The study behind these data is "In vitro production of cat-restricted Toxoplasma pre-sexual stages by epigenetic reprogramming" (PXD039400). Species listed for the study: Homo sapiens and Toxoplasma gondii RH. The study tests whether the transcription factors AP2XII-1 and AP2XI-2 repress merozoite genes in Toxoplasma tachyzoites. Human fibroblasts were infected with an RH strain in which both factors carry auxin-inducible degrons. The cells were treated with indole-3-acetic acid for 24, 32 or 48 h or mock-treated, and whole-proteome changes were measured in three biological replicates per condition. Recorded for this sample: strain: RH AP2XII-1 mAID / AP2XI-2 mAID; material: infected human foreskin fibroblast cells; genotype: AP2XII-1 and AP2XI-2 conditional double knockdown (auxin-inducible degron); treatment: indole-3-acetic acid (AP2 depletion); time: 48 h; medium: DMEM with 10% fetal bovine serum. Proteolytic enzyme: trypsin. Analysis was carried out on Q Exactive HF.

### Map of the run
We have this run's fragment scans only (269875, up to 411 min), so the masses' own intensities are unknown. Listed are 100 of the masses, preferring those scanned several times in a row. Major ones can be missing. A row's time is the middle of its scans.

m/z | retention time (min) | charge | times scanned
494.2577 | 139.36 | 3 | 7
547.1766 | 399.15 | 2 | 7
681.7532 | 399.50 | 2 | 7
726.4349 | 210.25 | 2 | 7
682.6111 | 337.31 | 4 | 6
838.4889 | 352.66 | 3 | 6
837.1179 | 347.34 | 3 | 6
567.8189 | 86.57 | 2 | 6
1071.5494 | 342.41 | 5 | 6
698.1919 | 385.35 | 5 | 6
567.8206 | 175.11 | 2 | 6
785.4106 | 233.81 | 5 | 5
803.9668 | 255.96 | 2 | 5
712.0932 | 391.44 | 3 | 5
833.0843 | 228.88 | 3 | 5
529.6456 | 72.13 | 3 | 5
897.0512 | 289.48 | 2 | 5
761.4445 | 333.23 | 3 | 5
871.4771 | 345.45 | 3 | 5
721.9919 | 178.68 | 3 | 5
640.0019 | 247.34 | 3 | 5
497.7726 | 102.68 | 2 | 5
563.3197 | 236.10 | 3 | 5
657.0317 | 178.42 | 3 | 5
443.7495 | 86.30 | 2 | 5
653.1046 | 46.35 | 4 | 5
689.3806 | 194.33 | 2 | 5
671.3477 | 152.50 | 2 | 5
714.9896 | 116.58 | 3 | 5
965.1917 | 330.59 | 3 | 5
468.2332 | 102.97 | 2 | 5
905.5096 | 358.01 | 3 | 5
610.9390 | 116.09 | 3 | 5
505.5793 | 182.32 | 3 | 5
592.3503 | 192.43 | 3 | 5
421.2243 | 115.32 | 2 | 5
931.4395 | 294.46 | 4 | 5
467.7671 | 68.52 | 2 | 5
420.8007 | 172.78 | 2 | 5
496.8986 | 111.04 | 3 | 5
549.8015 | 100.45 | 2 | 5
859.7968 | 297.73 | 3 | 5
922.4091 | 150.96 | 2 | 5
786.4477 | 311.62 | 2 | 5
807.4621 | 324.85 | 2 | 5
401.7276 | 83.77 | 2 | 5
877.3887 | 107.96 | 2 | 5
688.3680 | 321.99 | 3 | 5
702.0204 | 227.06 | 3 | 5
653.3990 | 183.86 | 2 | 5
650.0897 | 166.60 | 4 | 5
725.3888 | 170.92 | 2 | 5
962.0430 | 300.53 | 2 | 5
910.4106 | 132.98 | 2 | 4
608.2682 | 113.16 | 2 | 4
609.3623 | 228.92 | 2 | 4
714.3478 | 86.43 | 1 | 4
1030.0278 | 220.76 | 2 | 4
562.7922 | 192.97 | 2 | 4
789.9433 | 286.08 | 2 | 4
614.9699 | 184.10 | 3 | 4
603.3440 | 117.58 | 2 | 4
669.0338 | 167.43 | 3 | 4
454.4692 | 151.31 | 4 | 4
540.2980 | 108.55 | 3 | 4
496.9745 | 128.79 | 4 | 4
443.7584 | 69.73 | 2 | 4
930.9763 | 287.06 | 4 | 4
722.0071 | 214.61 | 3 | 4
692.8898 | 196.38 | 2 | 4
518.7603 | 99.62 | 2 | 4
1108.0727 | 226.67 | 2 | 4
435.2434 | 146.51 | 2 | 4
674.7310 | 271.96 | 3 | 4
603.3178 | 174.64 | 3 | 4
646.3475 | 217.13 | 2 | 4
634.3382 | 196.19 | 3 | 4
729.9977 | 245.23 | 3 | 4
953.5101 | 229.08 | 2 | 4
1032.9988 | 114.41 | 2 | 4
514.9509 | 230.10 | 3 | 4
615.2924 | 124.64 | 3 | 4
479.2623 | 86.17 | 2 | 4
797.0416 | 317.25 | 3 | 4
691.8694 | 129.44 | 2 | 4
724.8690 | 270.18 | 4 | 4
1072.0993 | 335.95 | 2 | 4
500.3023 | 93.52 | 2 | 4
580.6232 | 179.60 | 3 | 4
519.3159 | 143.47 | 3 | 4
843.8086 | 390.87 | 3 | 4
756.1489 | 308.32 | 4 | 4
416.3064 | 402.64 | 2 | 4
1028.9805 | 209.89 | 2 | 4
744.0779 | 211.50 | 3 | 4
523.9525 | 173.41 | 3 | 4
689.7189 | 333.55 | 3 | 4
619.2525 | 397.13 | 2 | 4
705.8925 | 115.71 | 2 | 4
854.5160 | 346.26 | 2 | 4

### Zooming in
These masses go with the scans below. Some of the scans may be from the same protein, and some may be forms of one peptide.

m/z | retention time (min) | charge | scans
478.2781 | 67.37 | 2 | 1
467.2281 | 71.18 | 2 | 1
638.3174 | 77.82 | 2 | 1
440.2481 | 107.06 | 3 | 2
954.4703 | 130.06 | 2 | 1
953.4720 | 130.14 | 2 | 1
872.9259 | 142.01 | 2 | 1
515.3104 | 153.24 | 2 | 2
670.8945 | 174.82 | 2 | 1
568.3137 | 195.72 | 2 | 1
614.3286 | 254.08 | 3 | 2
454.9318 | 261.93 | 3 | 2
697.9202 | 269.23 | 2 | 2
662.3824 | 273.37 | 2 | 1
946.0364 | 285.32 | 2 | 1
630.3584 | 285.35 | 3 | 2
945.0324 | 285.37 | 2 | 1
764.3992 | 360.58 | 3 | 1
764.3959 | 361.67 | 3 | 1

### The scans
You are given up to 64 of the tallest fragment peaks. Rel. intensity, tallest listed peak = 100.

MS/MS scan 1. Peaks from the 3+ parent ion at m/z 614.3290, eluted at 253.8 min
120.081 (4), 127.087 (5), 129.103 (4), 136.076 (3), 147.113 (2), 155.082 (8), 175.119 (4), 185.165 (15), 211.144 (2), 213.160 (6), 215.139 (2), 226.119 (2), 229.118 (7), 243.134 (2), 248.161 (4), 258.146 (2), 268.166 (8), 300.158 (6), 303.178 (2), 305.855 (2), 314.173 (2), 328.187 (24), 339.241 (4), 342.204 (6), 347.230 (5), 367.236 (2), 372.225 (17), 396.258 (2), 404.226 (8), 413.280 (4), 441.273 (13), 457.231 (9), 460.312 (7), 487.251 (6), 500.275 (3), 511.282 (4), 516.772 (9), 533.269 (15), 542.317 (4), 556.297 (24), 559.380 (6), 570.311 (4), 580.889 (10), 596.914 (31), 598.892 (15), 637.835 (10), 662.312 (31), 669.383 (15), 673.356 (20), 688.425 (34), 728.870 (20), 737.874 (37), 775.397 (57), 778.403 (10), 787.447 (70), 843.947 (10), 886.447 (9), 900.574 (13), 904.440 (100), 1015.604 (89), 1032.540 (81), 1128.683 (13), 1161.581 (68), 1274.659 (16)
Putative peptide: GPIVEALEKELEETAGR - 99%
Peak annotations: 175.119 y1 | 303.178 y3 | 404.226 y4 | 533.269 y5 | 662.312 y6 | 775.397 y7 | 904.440 y8 | 1032.540 y9 | 516.772 y9++ | 1161.581 y10 | 1274.659 y11 | 637.835 y11++ | 673.356 y12++ | 737.874 y13++ | 843.947 y15++ | 155.082 b2 | 268.166 b3 | 367.236 b4 | 728.870 y13-H2O++ | 778.403 y14-H2O++ | 127.087 a2 | 339.241 a4 | 211.144 int. PI | 215.139 int. LE-CO | 229.118 int. VE | 243.134 int. LE | 258.146 int. EK | 300.158 int. VEA | 314.173 int. EAL | 342.204 int. IVE | 500.275 int. LEKE
Another precursor seems to contribute: VLDLVEVLVTK, 2+, precursor 614.38. Ions: 147.113 y1 | 213.160 b2 | 248.161 y2 | 328.187 b3 | 347.230 y3 | 441.273 b4 | 460.312 y4 | 559.380 y5 | 669.383 b6 | 688.425 y6 | 900.574 y8 | 1015.604 y9 | 1128.683 y10

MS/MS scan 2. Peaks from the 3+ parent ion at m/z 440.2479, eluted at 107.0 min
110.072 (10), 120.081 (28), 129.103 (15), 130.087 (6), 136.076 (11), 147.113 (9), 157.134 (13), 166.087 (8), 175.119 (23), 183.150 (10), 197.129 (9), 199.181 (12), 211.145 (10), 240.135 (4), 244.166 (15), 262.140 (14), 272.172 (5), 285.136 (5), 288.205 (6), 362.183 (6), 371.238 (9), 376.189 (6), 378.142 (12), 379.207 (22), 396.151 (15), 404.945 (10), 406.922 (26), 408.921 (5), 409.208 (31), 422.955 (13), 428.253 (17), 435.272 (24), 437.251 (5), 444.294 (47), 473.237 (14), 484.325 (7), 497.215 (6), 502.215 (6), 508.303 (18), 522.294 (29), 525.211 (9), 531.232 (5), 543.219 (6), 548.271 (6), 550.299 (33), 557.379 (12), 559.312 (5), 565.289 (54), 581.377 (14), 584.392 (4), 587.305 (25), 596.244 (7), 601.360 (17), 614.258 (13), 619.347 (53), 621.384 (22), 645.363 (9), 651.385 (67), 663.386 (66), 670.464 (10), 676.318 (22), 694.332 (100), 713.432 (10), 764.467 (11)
Putative peptide: IKESELPLFDK - 99%
Peak annotations: 147.113 y1 | 262.140 y2 | 409.208 y3 | 522.294 y4 | 619.347 y5 | 587.305 b5 | 129.103 y1-H2O | 130.087 y1-NH3 | 559.312 a5 | 120.081 immonium F

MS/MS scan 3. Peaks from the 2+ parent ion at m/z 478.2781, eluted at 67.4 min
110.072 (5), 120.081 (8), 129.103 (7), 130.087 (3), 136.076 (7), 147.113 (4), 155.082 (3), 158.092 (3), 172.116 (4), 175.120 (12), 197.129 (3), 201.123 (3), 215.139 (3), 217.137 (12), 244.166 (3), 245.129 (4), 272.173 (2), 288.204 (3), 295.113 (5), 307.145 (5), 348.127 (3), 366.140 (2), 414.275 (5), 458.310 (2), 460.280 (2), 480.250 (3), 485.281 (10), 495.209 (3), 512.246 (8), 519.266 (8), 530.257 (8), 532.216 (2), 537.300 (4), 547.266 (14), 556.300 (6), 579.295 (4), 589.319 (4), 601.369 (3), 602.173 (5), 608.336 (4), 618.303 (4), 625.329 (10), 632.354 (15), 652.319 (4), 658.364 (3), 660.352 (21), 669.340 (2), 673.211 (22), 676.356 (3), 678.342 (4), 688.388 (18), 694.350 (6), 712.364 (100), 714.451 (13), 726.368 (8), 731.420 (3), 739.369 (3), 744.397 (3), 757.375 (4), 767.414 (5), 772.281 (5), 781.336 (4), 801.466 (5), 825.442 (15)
Putative peptide: GPIVEALEK - 90%
Peak annotations: 147.113 y1 | 460.280 y4 | 589.319 y5 | 688.388 y6 | 801.466 y7 | 155.082 b2 | 129.103 y1-H2O | 130.087 y1-NH3

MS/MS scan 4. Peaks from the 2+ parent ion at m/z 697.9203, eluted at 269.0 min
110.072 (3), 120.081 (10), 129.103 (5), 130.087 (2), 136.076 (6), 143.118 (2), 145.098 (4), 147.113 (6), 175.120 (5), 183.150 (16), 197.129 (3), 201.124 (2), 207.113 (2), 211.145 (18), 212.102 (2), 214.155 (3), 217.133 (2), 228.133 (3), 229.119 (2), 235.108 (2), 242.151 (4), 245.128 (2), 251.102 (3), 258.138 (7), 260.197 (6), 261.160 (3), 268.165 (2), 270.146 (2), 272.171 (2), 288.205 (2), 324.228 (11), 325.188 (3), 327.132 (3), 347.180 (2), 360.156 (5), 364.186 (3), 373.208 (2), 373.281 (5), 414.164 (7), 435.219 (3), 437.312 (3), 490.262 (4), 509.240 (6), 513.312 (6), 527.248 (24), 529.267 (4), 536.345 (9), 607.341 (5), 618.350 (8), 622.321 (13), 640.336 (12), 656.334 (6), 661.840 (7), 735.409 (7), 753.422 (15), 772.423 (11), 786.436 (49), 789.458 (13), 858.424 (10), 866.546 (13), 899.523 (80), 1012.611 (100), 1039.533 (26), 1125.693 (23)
Putative peptide: TAPLLLSYYLIK - 99%
Peak annotations: 147.113 y1 | 260.197 y2 | 373.281 y3 | 536.345 y4 | 786.436 y6 | 899.523 y7 | 1012.611 y8 | 1125.693 y9 | 270.146 b3 | 129.103 y1-H2O | 130.087 y1-NH3 | 145.098 a2 | 242.151 a3 | 183.150 int. PL-CO | 201.124 int. LS | 211.145 int. PL | 251.102 int. SY | 324.228 int. PLL | 327.132 int. YY | 364.186 int. LSY | 414.164 int. SYY | 437.312 int. PLLL | 527.248 int. LSYY | 136.076 immonium Y

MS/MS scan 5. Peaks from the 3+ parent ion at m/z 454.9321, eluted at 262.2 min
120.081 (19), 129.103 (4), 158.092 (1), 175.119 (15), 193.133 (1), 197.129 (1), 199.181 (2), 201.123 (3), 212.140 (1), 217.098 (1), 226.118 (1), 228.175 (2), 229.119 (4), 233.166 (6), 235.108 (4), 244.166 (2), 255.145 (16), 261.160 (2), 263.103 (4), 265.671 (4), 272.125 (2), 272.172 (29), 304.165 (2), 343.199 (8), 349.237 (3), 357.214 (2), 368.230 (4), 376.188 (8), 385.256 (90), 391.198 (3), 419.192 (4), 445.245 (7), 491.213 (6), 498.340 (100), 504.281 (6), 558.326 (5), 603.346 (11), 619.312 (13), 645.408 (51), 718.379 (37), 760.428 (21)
Putative peptide: VKDLFDFILPR - 99%
Peak annotations: 175.119 y1 | 272.172 y2 | 385.256 y3 | 193.133 y3++ | 498.340 y4 | 645.408 y5 | 343.199 b3 | 603.346 b5 | 718.379 b6 | 158.092 y1-NH3 | 255.145 y2-NH3 | 368.230 y3-NH3 | 201.123 int. DL-CO | 229.119 int. DL | 233.166 int. LF-CO | 235.108 int. FD-CO | 261.160 int. LF | 263.103 int. FD | 357.214 int. KDL | 376.188 int. DLF | 491.213 int. DLFD | 504.281 int. KDLF | 120.081 immonium F

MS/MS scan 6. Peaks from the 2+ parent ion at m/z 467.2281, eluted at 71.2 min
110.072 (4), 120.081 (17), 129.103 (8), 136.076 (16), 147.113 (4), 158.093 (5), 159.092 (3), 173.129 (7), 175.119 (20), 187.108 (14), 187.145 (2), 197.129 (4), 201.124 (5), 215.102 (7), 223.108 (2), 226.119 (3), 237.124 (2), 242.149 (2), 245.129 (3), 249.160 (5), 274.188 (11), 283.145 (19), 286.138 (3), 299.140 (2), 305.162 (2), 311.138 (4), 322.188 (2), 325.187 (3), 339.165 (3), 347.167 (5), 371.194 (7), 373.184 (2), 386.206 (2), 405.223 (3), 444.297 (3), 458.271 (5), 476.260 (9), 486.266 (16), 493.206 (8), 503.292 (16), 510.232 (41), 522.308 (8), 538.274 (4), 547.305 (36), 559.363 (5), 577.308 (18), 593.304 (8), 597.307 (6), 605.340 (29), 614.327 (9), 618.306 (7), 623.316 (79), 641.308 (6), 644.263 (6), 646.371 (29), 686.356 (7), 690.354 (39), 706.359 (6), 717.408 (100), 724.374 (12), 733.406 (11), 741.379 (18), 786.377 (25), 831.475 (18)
Putative peptide: FYLYGDR - 99%
Peak annotations: 175.119 y1 | 347.167 y3 | 510.232 y4 | 623.316 y5 | 786.377 y6 | 311.138 b2 | 158.093 y1-NH3 | 493.206 y4-NH3 | 283.145 a2 | 120.081 immonium F | 136.076 immonium Y
Another precursor seems to contribute: DVAVMQLR, 2+, precursor 466.26. Ions: 215.102 b2 | 286.138 b3 | 547.305 y4 | 646.371 y5 | 717.408 y6

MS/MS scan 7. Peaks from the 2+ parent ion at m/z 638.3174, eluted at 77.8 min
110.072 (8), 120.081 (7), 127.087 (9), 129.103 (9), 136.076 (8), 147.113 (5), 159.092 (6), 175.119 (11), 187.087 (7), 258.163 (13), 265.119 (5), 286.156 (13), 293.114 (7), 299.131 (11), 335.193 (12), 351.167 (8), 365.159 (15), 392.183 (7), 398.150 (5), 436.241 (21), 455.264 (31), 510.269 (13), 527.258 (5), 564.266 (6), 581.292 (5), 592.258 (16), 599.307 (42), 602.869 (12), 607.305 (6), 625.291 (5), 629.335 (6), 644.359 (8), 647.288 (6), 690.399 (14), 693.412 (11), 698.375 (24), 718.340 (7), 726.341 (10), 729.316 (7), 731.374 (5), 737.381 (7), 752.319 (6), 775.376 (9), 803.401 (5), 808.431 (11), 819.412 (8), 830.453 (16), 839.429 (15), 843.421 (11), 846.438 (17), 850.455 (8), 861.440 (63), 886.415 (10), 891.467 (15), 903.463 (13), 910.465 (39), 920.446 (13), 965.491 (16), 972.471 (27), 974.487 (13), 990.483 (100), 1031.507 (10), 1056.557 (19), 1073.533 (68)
Putative peptide: VWEYVYTSTK - 99%
Peak annotations: 147.113 y1 | 335.193 y3 | 436.241 y4 | 599.307 y5 | 698.375 y6 | 861.440 y7 | 990.483 y8 | 286.156 b2 | 129.103 y1-H2O | 581.292 y5-H2O | 843.421 y7-H2O | 972.471 y8-H2O | 258.163 a2 | 392.183 int. EYV | 136.076 immonium Y | 159.092 immonium W

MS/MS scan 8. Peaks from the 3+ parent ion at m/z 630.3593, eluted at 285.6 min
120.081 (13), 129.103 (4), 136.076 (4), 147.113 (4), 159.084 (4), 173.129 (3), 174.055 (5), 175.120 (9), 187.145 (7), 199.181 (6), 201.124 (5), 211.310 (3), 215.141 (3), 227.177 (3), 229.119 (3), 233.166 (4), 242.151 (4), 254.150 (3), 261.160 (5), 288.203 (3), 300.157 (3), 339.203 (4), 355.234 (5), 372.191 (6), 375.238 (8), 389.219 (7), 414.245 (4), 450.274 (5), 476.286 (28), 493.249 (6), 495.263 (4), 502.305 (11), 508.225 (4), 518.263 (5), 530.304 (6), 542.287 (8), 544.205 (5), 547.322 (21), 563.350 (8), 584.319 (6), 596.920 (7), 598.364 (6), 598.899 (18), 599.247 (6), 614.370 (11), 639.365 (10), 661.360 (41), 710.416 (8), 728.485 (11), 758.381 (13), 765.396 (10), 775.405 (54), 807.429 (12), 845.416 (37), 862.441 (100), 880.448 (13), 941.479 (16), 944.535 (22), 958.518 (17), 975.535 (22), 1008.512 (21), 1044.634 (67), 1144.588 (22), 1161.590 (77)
Putative peptide: ILQFLLGELSNNATSLR - 99%
Peak annotations: 175.120 y1 | 288.203 y2 | 375.238 y3 | 476.286 y4 | 547.322 y5 | 661.360 y6 | 775.405 y7 | 862.441 y8 | 975.535 y9 | 1161.590 y11 | 227.177 b2 | 355.234 b3 | 502.305 b4 | 728.485 b6 | 530.304 y5-NH3 | 758.381 y7-NH3 | 845.416 y8-NH3 | 598.364 b5-NH3 | 199.181 a2 | 173.129 int. LS-CO | 201.124 int. LS | 233.166 int. FL-CO | 242.151 int. LQ | 261.160 int. FL | 300.157 int. LGE | 389.219 int. LQF | 120.081 immonium F

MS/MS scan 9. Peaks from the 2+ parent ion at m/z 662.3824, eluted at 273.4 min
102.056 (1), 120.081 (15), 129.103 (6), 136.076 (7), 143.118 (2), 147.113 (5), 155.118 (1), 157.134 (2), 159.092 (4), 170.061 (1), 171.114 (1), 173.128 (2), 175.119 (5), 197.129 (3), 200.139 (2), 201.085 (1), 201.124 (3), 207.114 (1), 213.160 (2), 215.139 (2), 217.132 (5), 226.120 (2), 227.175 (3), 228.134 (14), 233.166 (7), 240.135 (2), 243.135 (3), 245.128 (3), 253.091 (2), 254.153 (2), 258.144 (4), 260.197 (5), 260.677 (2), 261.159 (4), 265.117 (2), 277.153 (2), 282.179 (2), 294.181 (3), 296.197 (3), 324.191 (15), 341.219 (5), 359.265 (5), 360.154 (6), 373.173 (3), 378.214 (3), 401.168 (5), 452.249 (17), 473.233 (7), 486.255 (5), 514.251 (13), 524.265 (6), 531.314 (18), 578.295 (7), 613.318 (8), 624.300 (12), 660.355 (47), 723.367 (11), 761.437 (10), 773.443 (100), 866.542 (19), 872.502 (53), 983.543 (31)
Putative peptide: (pyro)-QIVQVLEGDVLK - 99%
Peak annotations: 147.113 y1 | 260.197 y2 | 359.265 y3 | 531.314 y5 | 660.355 y6 | 773.443 y7 | 872.502 y8 | 324.191 b3 | 452.249 b4 | 129.103 y1-H2O | 378.214 y7-H2O++ | 983.543 y9-NH3 | 207.114 b2-H2O | 197.129 a2 | 296.197 a3 | 200.139 int. VQ-CO | 213.160 int. IV | 215.139 int. LE-CO | 228.134 int. VQ | 243.135 int. LE | 341.219 int. IVQ | 401.168 int. EGDV | 102.056 immonium E

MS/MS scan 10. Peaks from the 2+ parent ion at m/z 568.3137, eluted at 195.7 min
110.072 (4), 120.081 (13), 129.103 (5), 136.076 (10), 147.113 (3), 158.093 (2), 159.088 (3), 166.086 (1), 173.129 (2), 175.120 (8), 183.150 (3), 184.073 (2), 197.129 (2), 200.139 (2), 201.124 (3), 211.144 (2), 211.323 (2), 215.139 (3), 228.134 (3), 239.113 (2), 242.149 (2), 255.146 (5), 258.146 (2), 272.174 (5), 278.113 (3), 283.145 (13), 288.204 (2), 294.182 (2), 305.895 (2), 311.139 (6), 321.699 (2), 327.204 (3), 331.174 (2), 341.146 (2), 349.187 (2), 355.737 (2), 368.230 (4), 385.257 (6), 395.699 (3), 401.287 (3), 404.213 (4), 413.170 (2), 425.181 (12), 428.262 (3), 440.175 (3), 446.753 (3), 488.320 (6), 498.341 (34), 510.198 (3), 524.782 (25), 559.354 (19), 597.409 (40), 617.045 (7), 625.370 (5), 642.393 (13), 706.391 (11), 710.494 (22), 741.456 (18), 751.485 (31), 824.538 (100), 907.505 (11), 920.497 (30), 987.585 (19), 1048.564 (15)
Against scan 5, the neutral mass is about 227.16 Da lighter. Recurring here: scan 5's y1, y2, y3 and y4.
Putative peptide: DLFDFILPR - 90%
Peak annotations: 175.120 y1 | 272.174 y2 | 385.257 y3 | 498.341 y4 | 907.505 y7 | 158.093 y1-NH3 | 255.146 y2-NH3 | 368.230 y3-NH3 | 201.124 a2 | 120.081 immonium F

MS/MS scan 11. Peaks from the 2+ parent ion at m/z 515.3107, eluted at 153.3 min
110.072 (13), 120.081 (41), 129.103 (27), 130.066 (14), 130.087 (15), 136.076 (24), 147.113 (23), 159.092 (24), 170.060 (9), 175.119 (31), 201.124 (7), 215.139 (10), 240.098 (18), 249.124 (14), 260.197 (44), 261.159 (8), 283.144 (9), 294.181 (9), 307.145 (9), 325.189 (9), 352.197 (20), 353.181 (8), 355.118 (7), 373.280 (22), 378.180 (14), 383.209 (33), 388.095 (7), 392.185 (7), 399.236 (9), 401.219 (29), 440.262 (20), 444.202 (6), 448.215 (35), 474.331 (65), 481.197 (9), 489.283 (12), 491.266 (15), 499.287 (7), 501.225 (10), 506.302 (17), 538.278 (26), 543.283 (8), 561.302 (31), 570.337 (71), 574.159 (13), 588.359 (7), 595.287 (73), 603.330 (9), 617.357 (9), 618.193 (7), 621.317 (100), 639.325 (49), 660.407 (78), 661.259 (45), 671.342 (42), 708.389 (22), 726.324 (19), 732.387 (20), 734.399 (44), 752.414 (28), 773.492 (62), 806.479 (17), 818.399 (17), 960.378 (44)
Putative peptide: QQLWTILK - 99%
Peak annotations: 147.113 y1 | 260.197 y2 | 373.280 y3 | 474.331 y4 | 660.407 y5 | 773.492 y6 | 129.103 y1-H2O | 130.087 y1-NH3 | 240.098 b2-NH3 | 352.197 b3-H2O | 353.181 b3-NH3 | 538.278 b4-H2O | 639.325 b5-H2O | 752.414 b6-H2O | 506.302 prec-H2O++ | 383.209 int. LWT-H2O | 401.219 int. LWT | 159.092 immonium W

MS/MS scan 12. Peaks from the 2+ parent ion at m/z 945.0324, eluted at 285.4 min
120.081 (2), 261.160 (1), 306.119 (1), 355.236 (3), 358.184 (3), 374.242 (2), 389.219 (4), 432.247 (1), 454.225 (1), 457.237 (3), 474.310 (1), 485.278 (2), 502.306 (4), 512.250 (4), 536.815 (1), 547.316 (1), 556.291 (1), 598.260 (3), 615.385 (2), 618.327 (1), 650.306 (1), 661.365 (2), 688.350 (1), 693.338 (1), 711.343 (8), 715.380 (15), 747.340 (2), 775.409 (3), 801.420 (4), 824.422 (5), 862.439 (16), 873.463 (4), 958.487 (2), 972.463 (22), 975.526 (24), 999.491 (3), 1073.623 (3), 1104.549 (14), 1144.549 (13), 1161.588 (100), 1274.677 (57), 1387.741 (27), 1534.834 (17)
Same neutral mass as scan 8, in a different charge state and at about the same time. The peaks in common include scan 8's b3, b4, y5, y6, y7, y8, y9 and y11.
Putative peptide: ILQFLLGELSNNATSLR - 99%
Peak annotations: 547.316 y5 | 661.365 y6 | 775.409 y7 | 862.439 y8 | 975.526 y9 | 1161.588 y11 | 1274.677 y12 | 1387.741 y13 | 1534.834 y14 | 355.236 b3 | 502.306 b4 | 615.385 b5 | 958.487 y9-NH3 | 1144.549 y11-NH3 | 485.278 b4-NH3 | 474.310 a4 | 261.160 int. FL | 374.242 int. FLL | 389.219 int. LQF | 120.081 immonium F

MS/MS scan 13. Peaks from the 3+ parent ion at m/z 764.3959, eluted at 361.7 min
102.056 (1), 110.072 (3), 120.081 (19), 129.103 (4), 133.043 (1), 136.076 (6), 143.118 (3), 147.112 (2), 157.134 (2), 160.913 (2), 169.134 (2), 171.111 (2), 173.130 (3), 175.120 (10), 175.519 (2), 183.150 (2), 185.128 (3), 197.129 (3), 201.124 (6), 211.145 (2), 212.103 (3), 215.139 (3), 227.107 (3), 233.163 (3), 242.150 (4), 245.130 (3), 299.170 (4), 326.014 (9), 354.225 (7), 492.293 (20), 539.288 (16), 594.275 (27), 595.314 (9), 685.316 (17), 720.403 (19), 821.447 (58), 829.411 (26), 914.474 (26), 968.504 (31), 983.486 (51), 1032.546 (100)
Putative peptide: LANEEQINAVLQM(ox)TVEGFLR - 90%
Peak annotations: 175.120 y1 | 492.293 y4 | 720.403 y6 | 821.447 y7 | 968.504 y8 | 185.128 b2 | 299.170 b3 | 685.316 b6 | 983.486 b9 | 1032.546 y9-CH4SO | 157.134 a2 | 143.118 int. AV-CO | 171.111 int. AV | 173.130 int. TV-CO | 201.124 int. TV | 242.150 int. QI | 102.056 immonium E | 120.081 immonium F

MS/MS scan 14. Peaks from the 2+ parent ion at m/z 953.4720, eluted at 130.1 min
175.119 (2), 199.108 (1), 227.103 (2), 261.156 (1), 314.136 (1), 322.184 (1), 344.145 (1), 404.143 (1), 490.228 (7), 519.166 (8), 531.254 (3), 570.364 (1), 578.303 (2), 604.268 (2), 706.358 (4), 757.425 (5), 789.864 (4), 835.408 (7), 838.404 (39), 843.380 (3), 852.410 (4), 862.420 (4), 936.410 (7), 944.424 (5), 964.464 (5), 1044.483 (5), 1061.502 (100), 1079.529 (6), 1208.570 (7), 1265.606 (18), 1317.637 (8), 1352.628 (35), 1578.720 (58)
Putative peptide: LTIPESGFPEEQQQFR - 99%
Peak annotations: 175.119 y1 | 322.184 y2 | 578.303 y4 | 706.358 y5 | 835.408 y6 | 1061.502 y8 | 531.254 y8++ | 1208.570 y9 | 1265.606 y10 | 1352.628 y11 | 1578.720 y13 | 789.864 y13++ | 1044.483 y8-NH3 | 199.108 int. PE-CO | 227.103 int. PE | 314.136 int. PES

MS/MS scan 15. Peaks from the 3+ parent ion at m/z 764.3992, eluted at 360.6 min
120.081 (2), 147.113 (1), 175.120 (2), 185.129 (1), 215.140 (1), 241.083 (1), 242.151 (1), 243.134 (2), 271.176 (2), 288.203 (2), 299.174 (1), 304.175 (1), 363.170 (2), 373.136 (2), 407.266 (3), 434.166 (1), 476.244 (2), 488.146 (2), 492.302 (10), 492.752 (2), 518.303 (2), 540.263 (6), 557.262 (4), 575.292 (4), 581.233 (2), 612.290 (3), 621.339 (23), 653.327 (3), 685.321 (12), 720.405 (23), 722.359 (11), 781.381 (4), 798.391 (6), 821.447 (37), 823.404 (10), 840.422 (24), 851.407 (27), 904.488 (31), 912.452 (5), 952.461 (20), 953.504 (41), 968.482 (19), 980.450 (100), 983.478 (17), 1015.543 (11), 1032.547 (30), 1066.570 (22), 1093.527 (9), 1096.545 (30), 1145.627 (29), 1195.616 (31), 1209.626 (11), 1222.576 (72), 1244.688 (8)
Same precursor as scan 13. The peaks in common include that scan's b3, b6, b9, y1, y4, y6, y7 and y8.
Putative peptide: LANEEQINAVLQM(ox)TVEGFLR - 99%
Peak annotations: 175.120 y1 | 288.203 y2 | 492.302 y4 | 621.339 y5 | 720.405 y6 | 821.447 y7 | 968.482 y8 | 1096.545 y9 | 1209.626 y10 | 185.129 b2 | 299.174 b3 | 557.262 b5 | 685.321 b6 | 798.391 b7 | 912.452 b8 | 983.478 b9 | 1195.616 b11 | 904.488 y8-CH4SO | 1032.547 y9-CH4SO | 540.263 y9-NH3++ | 1145.627 y10-CH4SO | 781.381 b7-NH3 | 271.176 a3 | 373.136 int. NEE | 120.081 immonium F

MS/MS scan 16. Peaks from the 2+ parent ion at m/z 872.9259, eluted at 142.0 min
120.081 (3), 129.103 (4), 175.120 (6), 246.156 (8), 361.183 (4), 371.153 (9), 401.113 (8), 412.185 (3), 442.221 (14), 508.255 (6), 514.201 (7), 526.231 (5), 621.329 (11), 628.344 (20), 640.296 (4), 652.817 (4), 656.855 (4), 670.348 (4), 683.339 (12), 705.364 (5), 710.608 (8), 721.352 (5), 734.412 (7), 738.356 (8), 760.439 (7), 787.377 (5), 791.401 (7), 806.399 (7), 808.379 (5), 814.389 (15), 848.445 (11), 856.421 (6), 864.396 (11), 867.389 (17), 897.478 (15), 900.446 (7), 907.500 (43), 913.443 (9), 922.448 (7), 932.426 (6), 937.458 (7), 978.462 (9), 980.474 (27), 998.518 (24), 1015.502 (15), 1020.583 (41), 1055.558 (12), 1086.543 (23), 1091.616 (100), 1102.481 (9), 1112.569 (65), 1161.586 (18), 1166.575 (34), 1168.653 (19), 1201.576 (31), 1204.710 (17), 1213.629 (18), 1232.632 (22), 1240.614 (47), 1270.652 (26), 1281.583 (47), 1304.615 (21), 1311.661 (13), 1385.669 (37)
Putative peptide: STFKDWLENQYASR - 90%
Peak annotations: 175.120 y1 | 738.356 y6 | 867.389 y7 | 980.474 y8 | 1166.575 y9 | 1281.583 y10 | 864.396 prec-NH3++ | 120.081 immonium F

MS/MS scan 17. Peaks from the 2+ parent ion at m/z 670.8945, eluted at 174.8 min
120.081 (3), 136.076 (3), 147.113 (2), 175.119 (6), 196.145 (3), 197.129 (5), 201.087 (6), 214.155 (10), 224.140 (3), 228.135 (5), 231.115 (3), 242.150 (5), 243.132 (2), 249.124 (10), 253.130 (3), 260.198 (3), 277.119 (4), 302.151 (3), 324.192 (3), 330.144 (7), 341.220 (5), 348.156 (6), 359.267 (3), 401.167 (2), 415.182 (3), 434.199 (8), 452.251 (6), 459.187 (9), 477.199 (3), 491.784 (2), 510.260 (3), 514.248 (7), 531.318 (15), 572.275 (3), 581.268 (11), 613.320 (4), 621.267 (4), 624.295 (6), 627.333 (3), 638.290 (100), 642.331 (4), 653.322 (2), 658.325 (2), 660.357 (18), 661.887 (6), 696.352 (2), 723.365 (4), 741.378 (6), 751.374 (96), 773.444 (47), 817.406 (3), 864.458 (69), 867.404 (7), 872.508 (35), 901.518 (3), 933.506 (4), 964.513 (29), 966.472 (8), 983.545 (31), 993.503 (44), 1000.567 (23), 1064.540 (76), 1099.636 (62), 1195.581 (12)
Against scan 9, the neutral mass is about 17.02 Da heavier. Shared peaks include that scan's y1, y2, y3, y5, y6, y7 and y8. Moved by the same mass: scan 9's b3 to 341.220.
Putative peptide: QIVQVLEGDVLK - 99%
Peak annotations: 147.113 y1 | 260.198 y2 | 359.267 y3 | 531.318 y5 | 660.357 y6 | 773.444 y7 | 872.508 y8 | 1000.567 y9 | 1099.636 y10 | 242.150 b2 | 341.220 b3 | 983.545 y9-NH3 | 491.784 y9-H2O++ | 224.140 b2-H2O | 324.192 b3-NH3 | 452.251 b4-NH3 | 964.513 b9-H2O | 214.155 a2 | 661.887 prec-H2O++ | 401.167 int. EGDV | 415.182 int. LEGD
Another precursor seems to contribute: EFAELLGFSGDR, 2+, precursor 670.83. Ions: 175.119 y1 | 277.119 b2 | 348.156 b3 | 434.199 y4 | 477.199 b4 | 581.268 y5 | 638.290 y6 | 751.374 y7 | 864.458 y8 | 993.503 y9 | 1064.540 y10

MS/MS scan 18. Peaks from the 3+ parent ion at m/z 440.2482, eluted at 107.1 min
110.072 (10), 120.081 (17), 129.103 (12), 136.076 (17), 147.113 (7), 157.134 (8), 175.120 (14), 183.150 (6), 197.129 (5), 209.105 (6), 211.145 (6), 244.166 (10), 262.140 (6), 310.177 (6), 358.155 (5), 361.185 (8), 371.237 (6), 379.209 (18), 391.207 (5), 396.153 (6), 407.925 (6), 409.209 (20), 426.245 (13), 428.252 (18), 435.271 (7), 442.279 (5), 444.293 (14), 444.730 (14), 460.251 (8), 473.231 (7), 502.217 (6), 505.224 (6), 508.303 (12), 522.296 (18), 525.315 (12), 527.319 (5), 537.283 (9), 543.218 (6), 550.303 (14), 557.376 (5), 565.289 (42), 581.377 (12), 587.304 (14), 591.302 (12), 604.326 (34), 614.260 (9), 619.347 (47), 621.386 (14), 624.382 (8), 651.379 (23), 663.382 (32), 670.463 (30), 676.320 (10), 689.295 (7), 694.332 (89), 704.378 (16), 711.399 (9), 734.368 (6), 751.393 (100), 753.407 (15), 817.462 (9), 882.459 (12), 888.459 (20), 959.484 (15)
Same precursor as scan 2 and at about the same time. Shared peaks include that scan's b5, y1, y2, y3, y4 and y5.
Putative peptide: IKESELPLFDK - 90%
Peak annotations: 147.113 y1 | 262.140 y2 | 409.209 y3 | 522.296 y4 | 619.347 y5 | 310.177 y5++ | 587.304 b5 | 129.103 y1-H2O | 120.081 immonium F

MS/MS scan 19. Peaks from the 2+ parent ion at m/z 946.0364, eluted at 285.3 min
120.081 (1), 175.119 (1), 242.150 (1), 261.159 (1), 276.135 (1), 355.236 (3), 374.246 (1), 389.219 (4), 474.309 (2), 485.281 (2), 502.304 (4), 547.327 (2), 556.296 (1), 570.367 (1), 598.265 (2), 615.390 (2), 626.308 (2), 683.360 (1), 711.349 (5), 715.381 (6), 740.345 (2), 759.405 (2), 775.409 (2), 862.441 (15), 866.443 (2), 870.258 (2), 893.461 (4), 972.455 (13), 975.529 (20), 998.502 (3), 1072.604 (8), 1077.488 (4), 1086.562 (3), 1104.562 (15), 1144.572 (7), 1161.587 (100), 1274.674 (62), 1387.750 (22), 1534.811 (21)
Putative peptide: ILQFLLGELSNNATSLR picked at isotope +2 - 99%
Peak annotations: 175.119 y1 | 547.327 y5 | 775.409 y7 | 862.441 y8 | 975.529 y9 | 1104.562 y10 | 1161.587 y11 | 1274.674 y12 | 1387.750 y13 | 1534.811 y14 | 355.236 b3 | 502.304 b4 | 615.390 b5 | 1086.562 y10-H2O | 1144.572 y11-NH3 | 759.405 y14-NH3++ | 485.281 b4-NH3 | 474.309 a4 | 242.150 int. LQ | 261.159 int. FL | 276.135 int. QF | 374.246 int. FLL | 389.219 int. LQF | 120.081 immonium F

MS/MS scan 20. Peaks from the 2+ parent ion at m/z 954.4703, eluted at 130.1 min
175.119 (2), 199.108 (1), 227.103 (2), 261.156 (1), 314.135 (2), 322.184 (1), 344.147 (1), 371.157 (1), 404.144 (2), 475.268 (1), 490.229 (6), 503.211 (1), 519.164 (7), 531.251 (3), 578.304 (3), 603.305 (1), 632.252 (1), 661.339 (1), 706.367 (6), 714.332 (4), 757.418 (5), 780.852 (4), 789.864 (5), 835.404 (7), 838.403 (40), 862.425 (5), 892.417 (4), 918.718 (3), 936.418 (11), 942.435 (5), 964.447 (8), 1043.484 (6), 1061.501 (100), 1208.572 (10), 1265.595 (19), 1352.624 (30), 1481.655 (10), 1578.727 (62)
Putative peptide: LTIPESGFPEEQQQFR picked at isotope +2 - 99%
Peak annotations: 175.119 y1 | 322.184 y2 | 578.304 y4 | 706.367 y5 | 835.404 y6 | 964.447 y7 | 1061.501 y8 | 531.251 y8++ | 1208.572 y9 | 1265.595 y10 | 1352.624 y11 | 1481.655 y12 | 1578.727 y13 | 789.864 y13++ | 1043.484 y8-H2O | 780.852 y13-H2O++ | 199.108 int. PE-CO | 227.103 int. PE | 314.135 int. PES | 371.157 int. PESG | 503.211 int. FPEE

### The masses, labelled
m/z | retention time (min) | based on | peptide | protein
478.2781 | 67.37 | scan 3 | GPIVEALEK | Uncharacterized protein (A0A125YGQ0)
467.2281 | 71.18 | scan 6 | FYLYGDR | Uncharacterized protein (A0A125YGQ0)
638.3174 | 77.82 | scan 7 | VWEYVYTSTK | Uncharacterized protein (A0A125YGQ0)
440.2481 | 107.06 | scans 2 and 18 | IKESELPLFDK | SAG-related sequence SRS16E (B9QID4)
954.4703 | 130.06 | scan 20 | LTIPESGFPEEQQQFR picked at isotope +2 | SAG-related sequence SRS16E (B9QID4)
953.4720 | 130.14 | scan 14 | LTIPESGFPEEQQQFR | SAG-related sequence SRS16E (B9QID4)
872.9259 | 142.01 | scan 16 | STFKDWLENQYASR | Uncharacterized protein (A0A125YGQ0)
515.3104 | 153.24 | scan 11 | QQLWTILK | Uncharacterized protein (A0A125YGQ0)
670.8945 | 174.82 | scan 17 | QIVQVLEGDVLK | Uncharacterized protein (A0A125YGQ0)
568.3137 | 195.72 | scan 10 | DLFDFILPR | Uncharacterized protein (A0A125YGQ0)
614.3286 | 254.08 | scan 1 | GPIVEALEKELEETAGR | Uncharacterized protein (A0A125YGQ0)
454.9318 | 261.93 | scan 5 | VKDLFDFILPR | Uncharacterized protein (A0A125YGQ0)
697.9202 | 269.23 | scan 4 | TAPLLLSYYLIK | NUP160
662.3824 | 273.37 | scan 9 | (pyro)-QIVQVLEGDVLK | Uncharacterized protein (A0A125YGQ0)
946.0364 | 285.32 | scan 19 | ILQFLLGELSNNATSLR picked at isotope +2 | Uncharacterized protein (A0A125YGQ0)
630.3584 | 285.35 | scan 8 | ILQFLLGELSNNATSLR | Uncharacterized protein (A0A125YGQ0)
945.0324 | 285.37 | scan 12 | ILQFLLGELSNNATSLR | Uncharacterized protein (A0A125YGQ0)
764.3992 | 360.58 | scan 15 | LANEEQINAVLQM(ox)TVEGFLR | Uncharacterized protein (A0A125YGQ0)
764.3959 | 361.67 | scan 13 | LANEEQINAVLQM(ox)TVEGFLR | Uncharacterized protein (A0A125YGQ0)

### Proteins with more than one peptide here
- Scans 1, 3, 5, 6, 7, 8, 9, 10, 11, 12, 13, 15, 16, 17 and 19: 11 peptides of Uncharacterized protein (TGVEG_314480, A0A125YGQ0, Toxoplasma gondii). These scans cover residues 271-281, 308-315, 334-340, 365-374, 452-471, 598-614, 664-677, 691-707 and 793-804 of its 830 residues.
- Scans 2, 14, 18 and 20: 2 peptides of SAG-related sequence SRS16E (BN1205_011260, B9QID4, Toxoplasma gondii). These scans cover residues 171-181 and 303-318 of its 393 residues.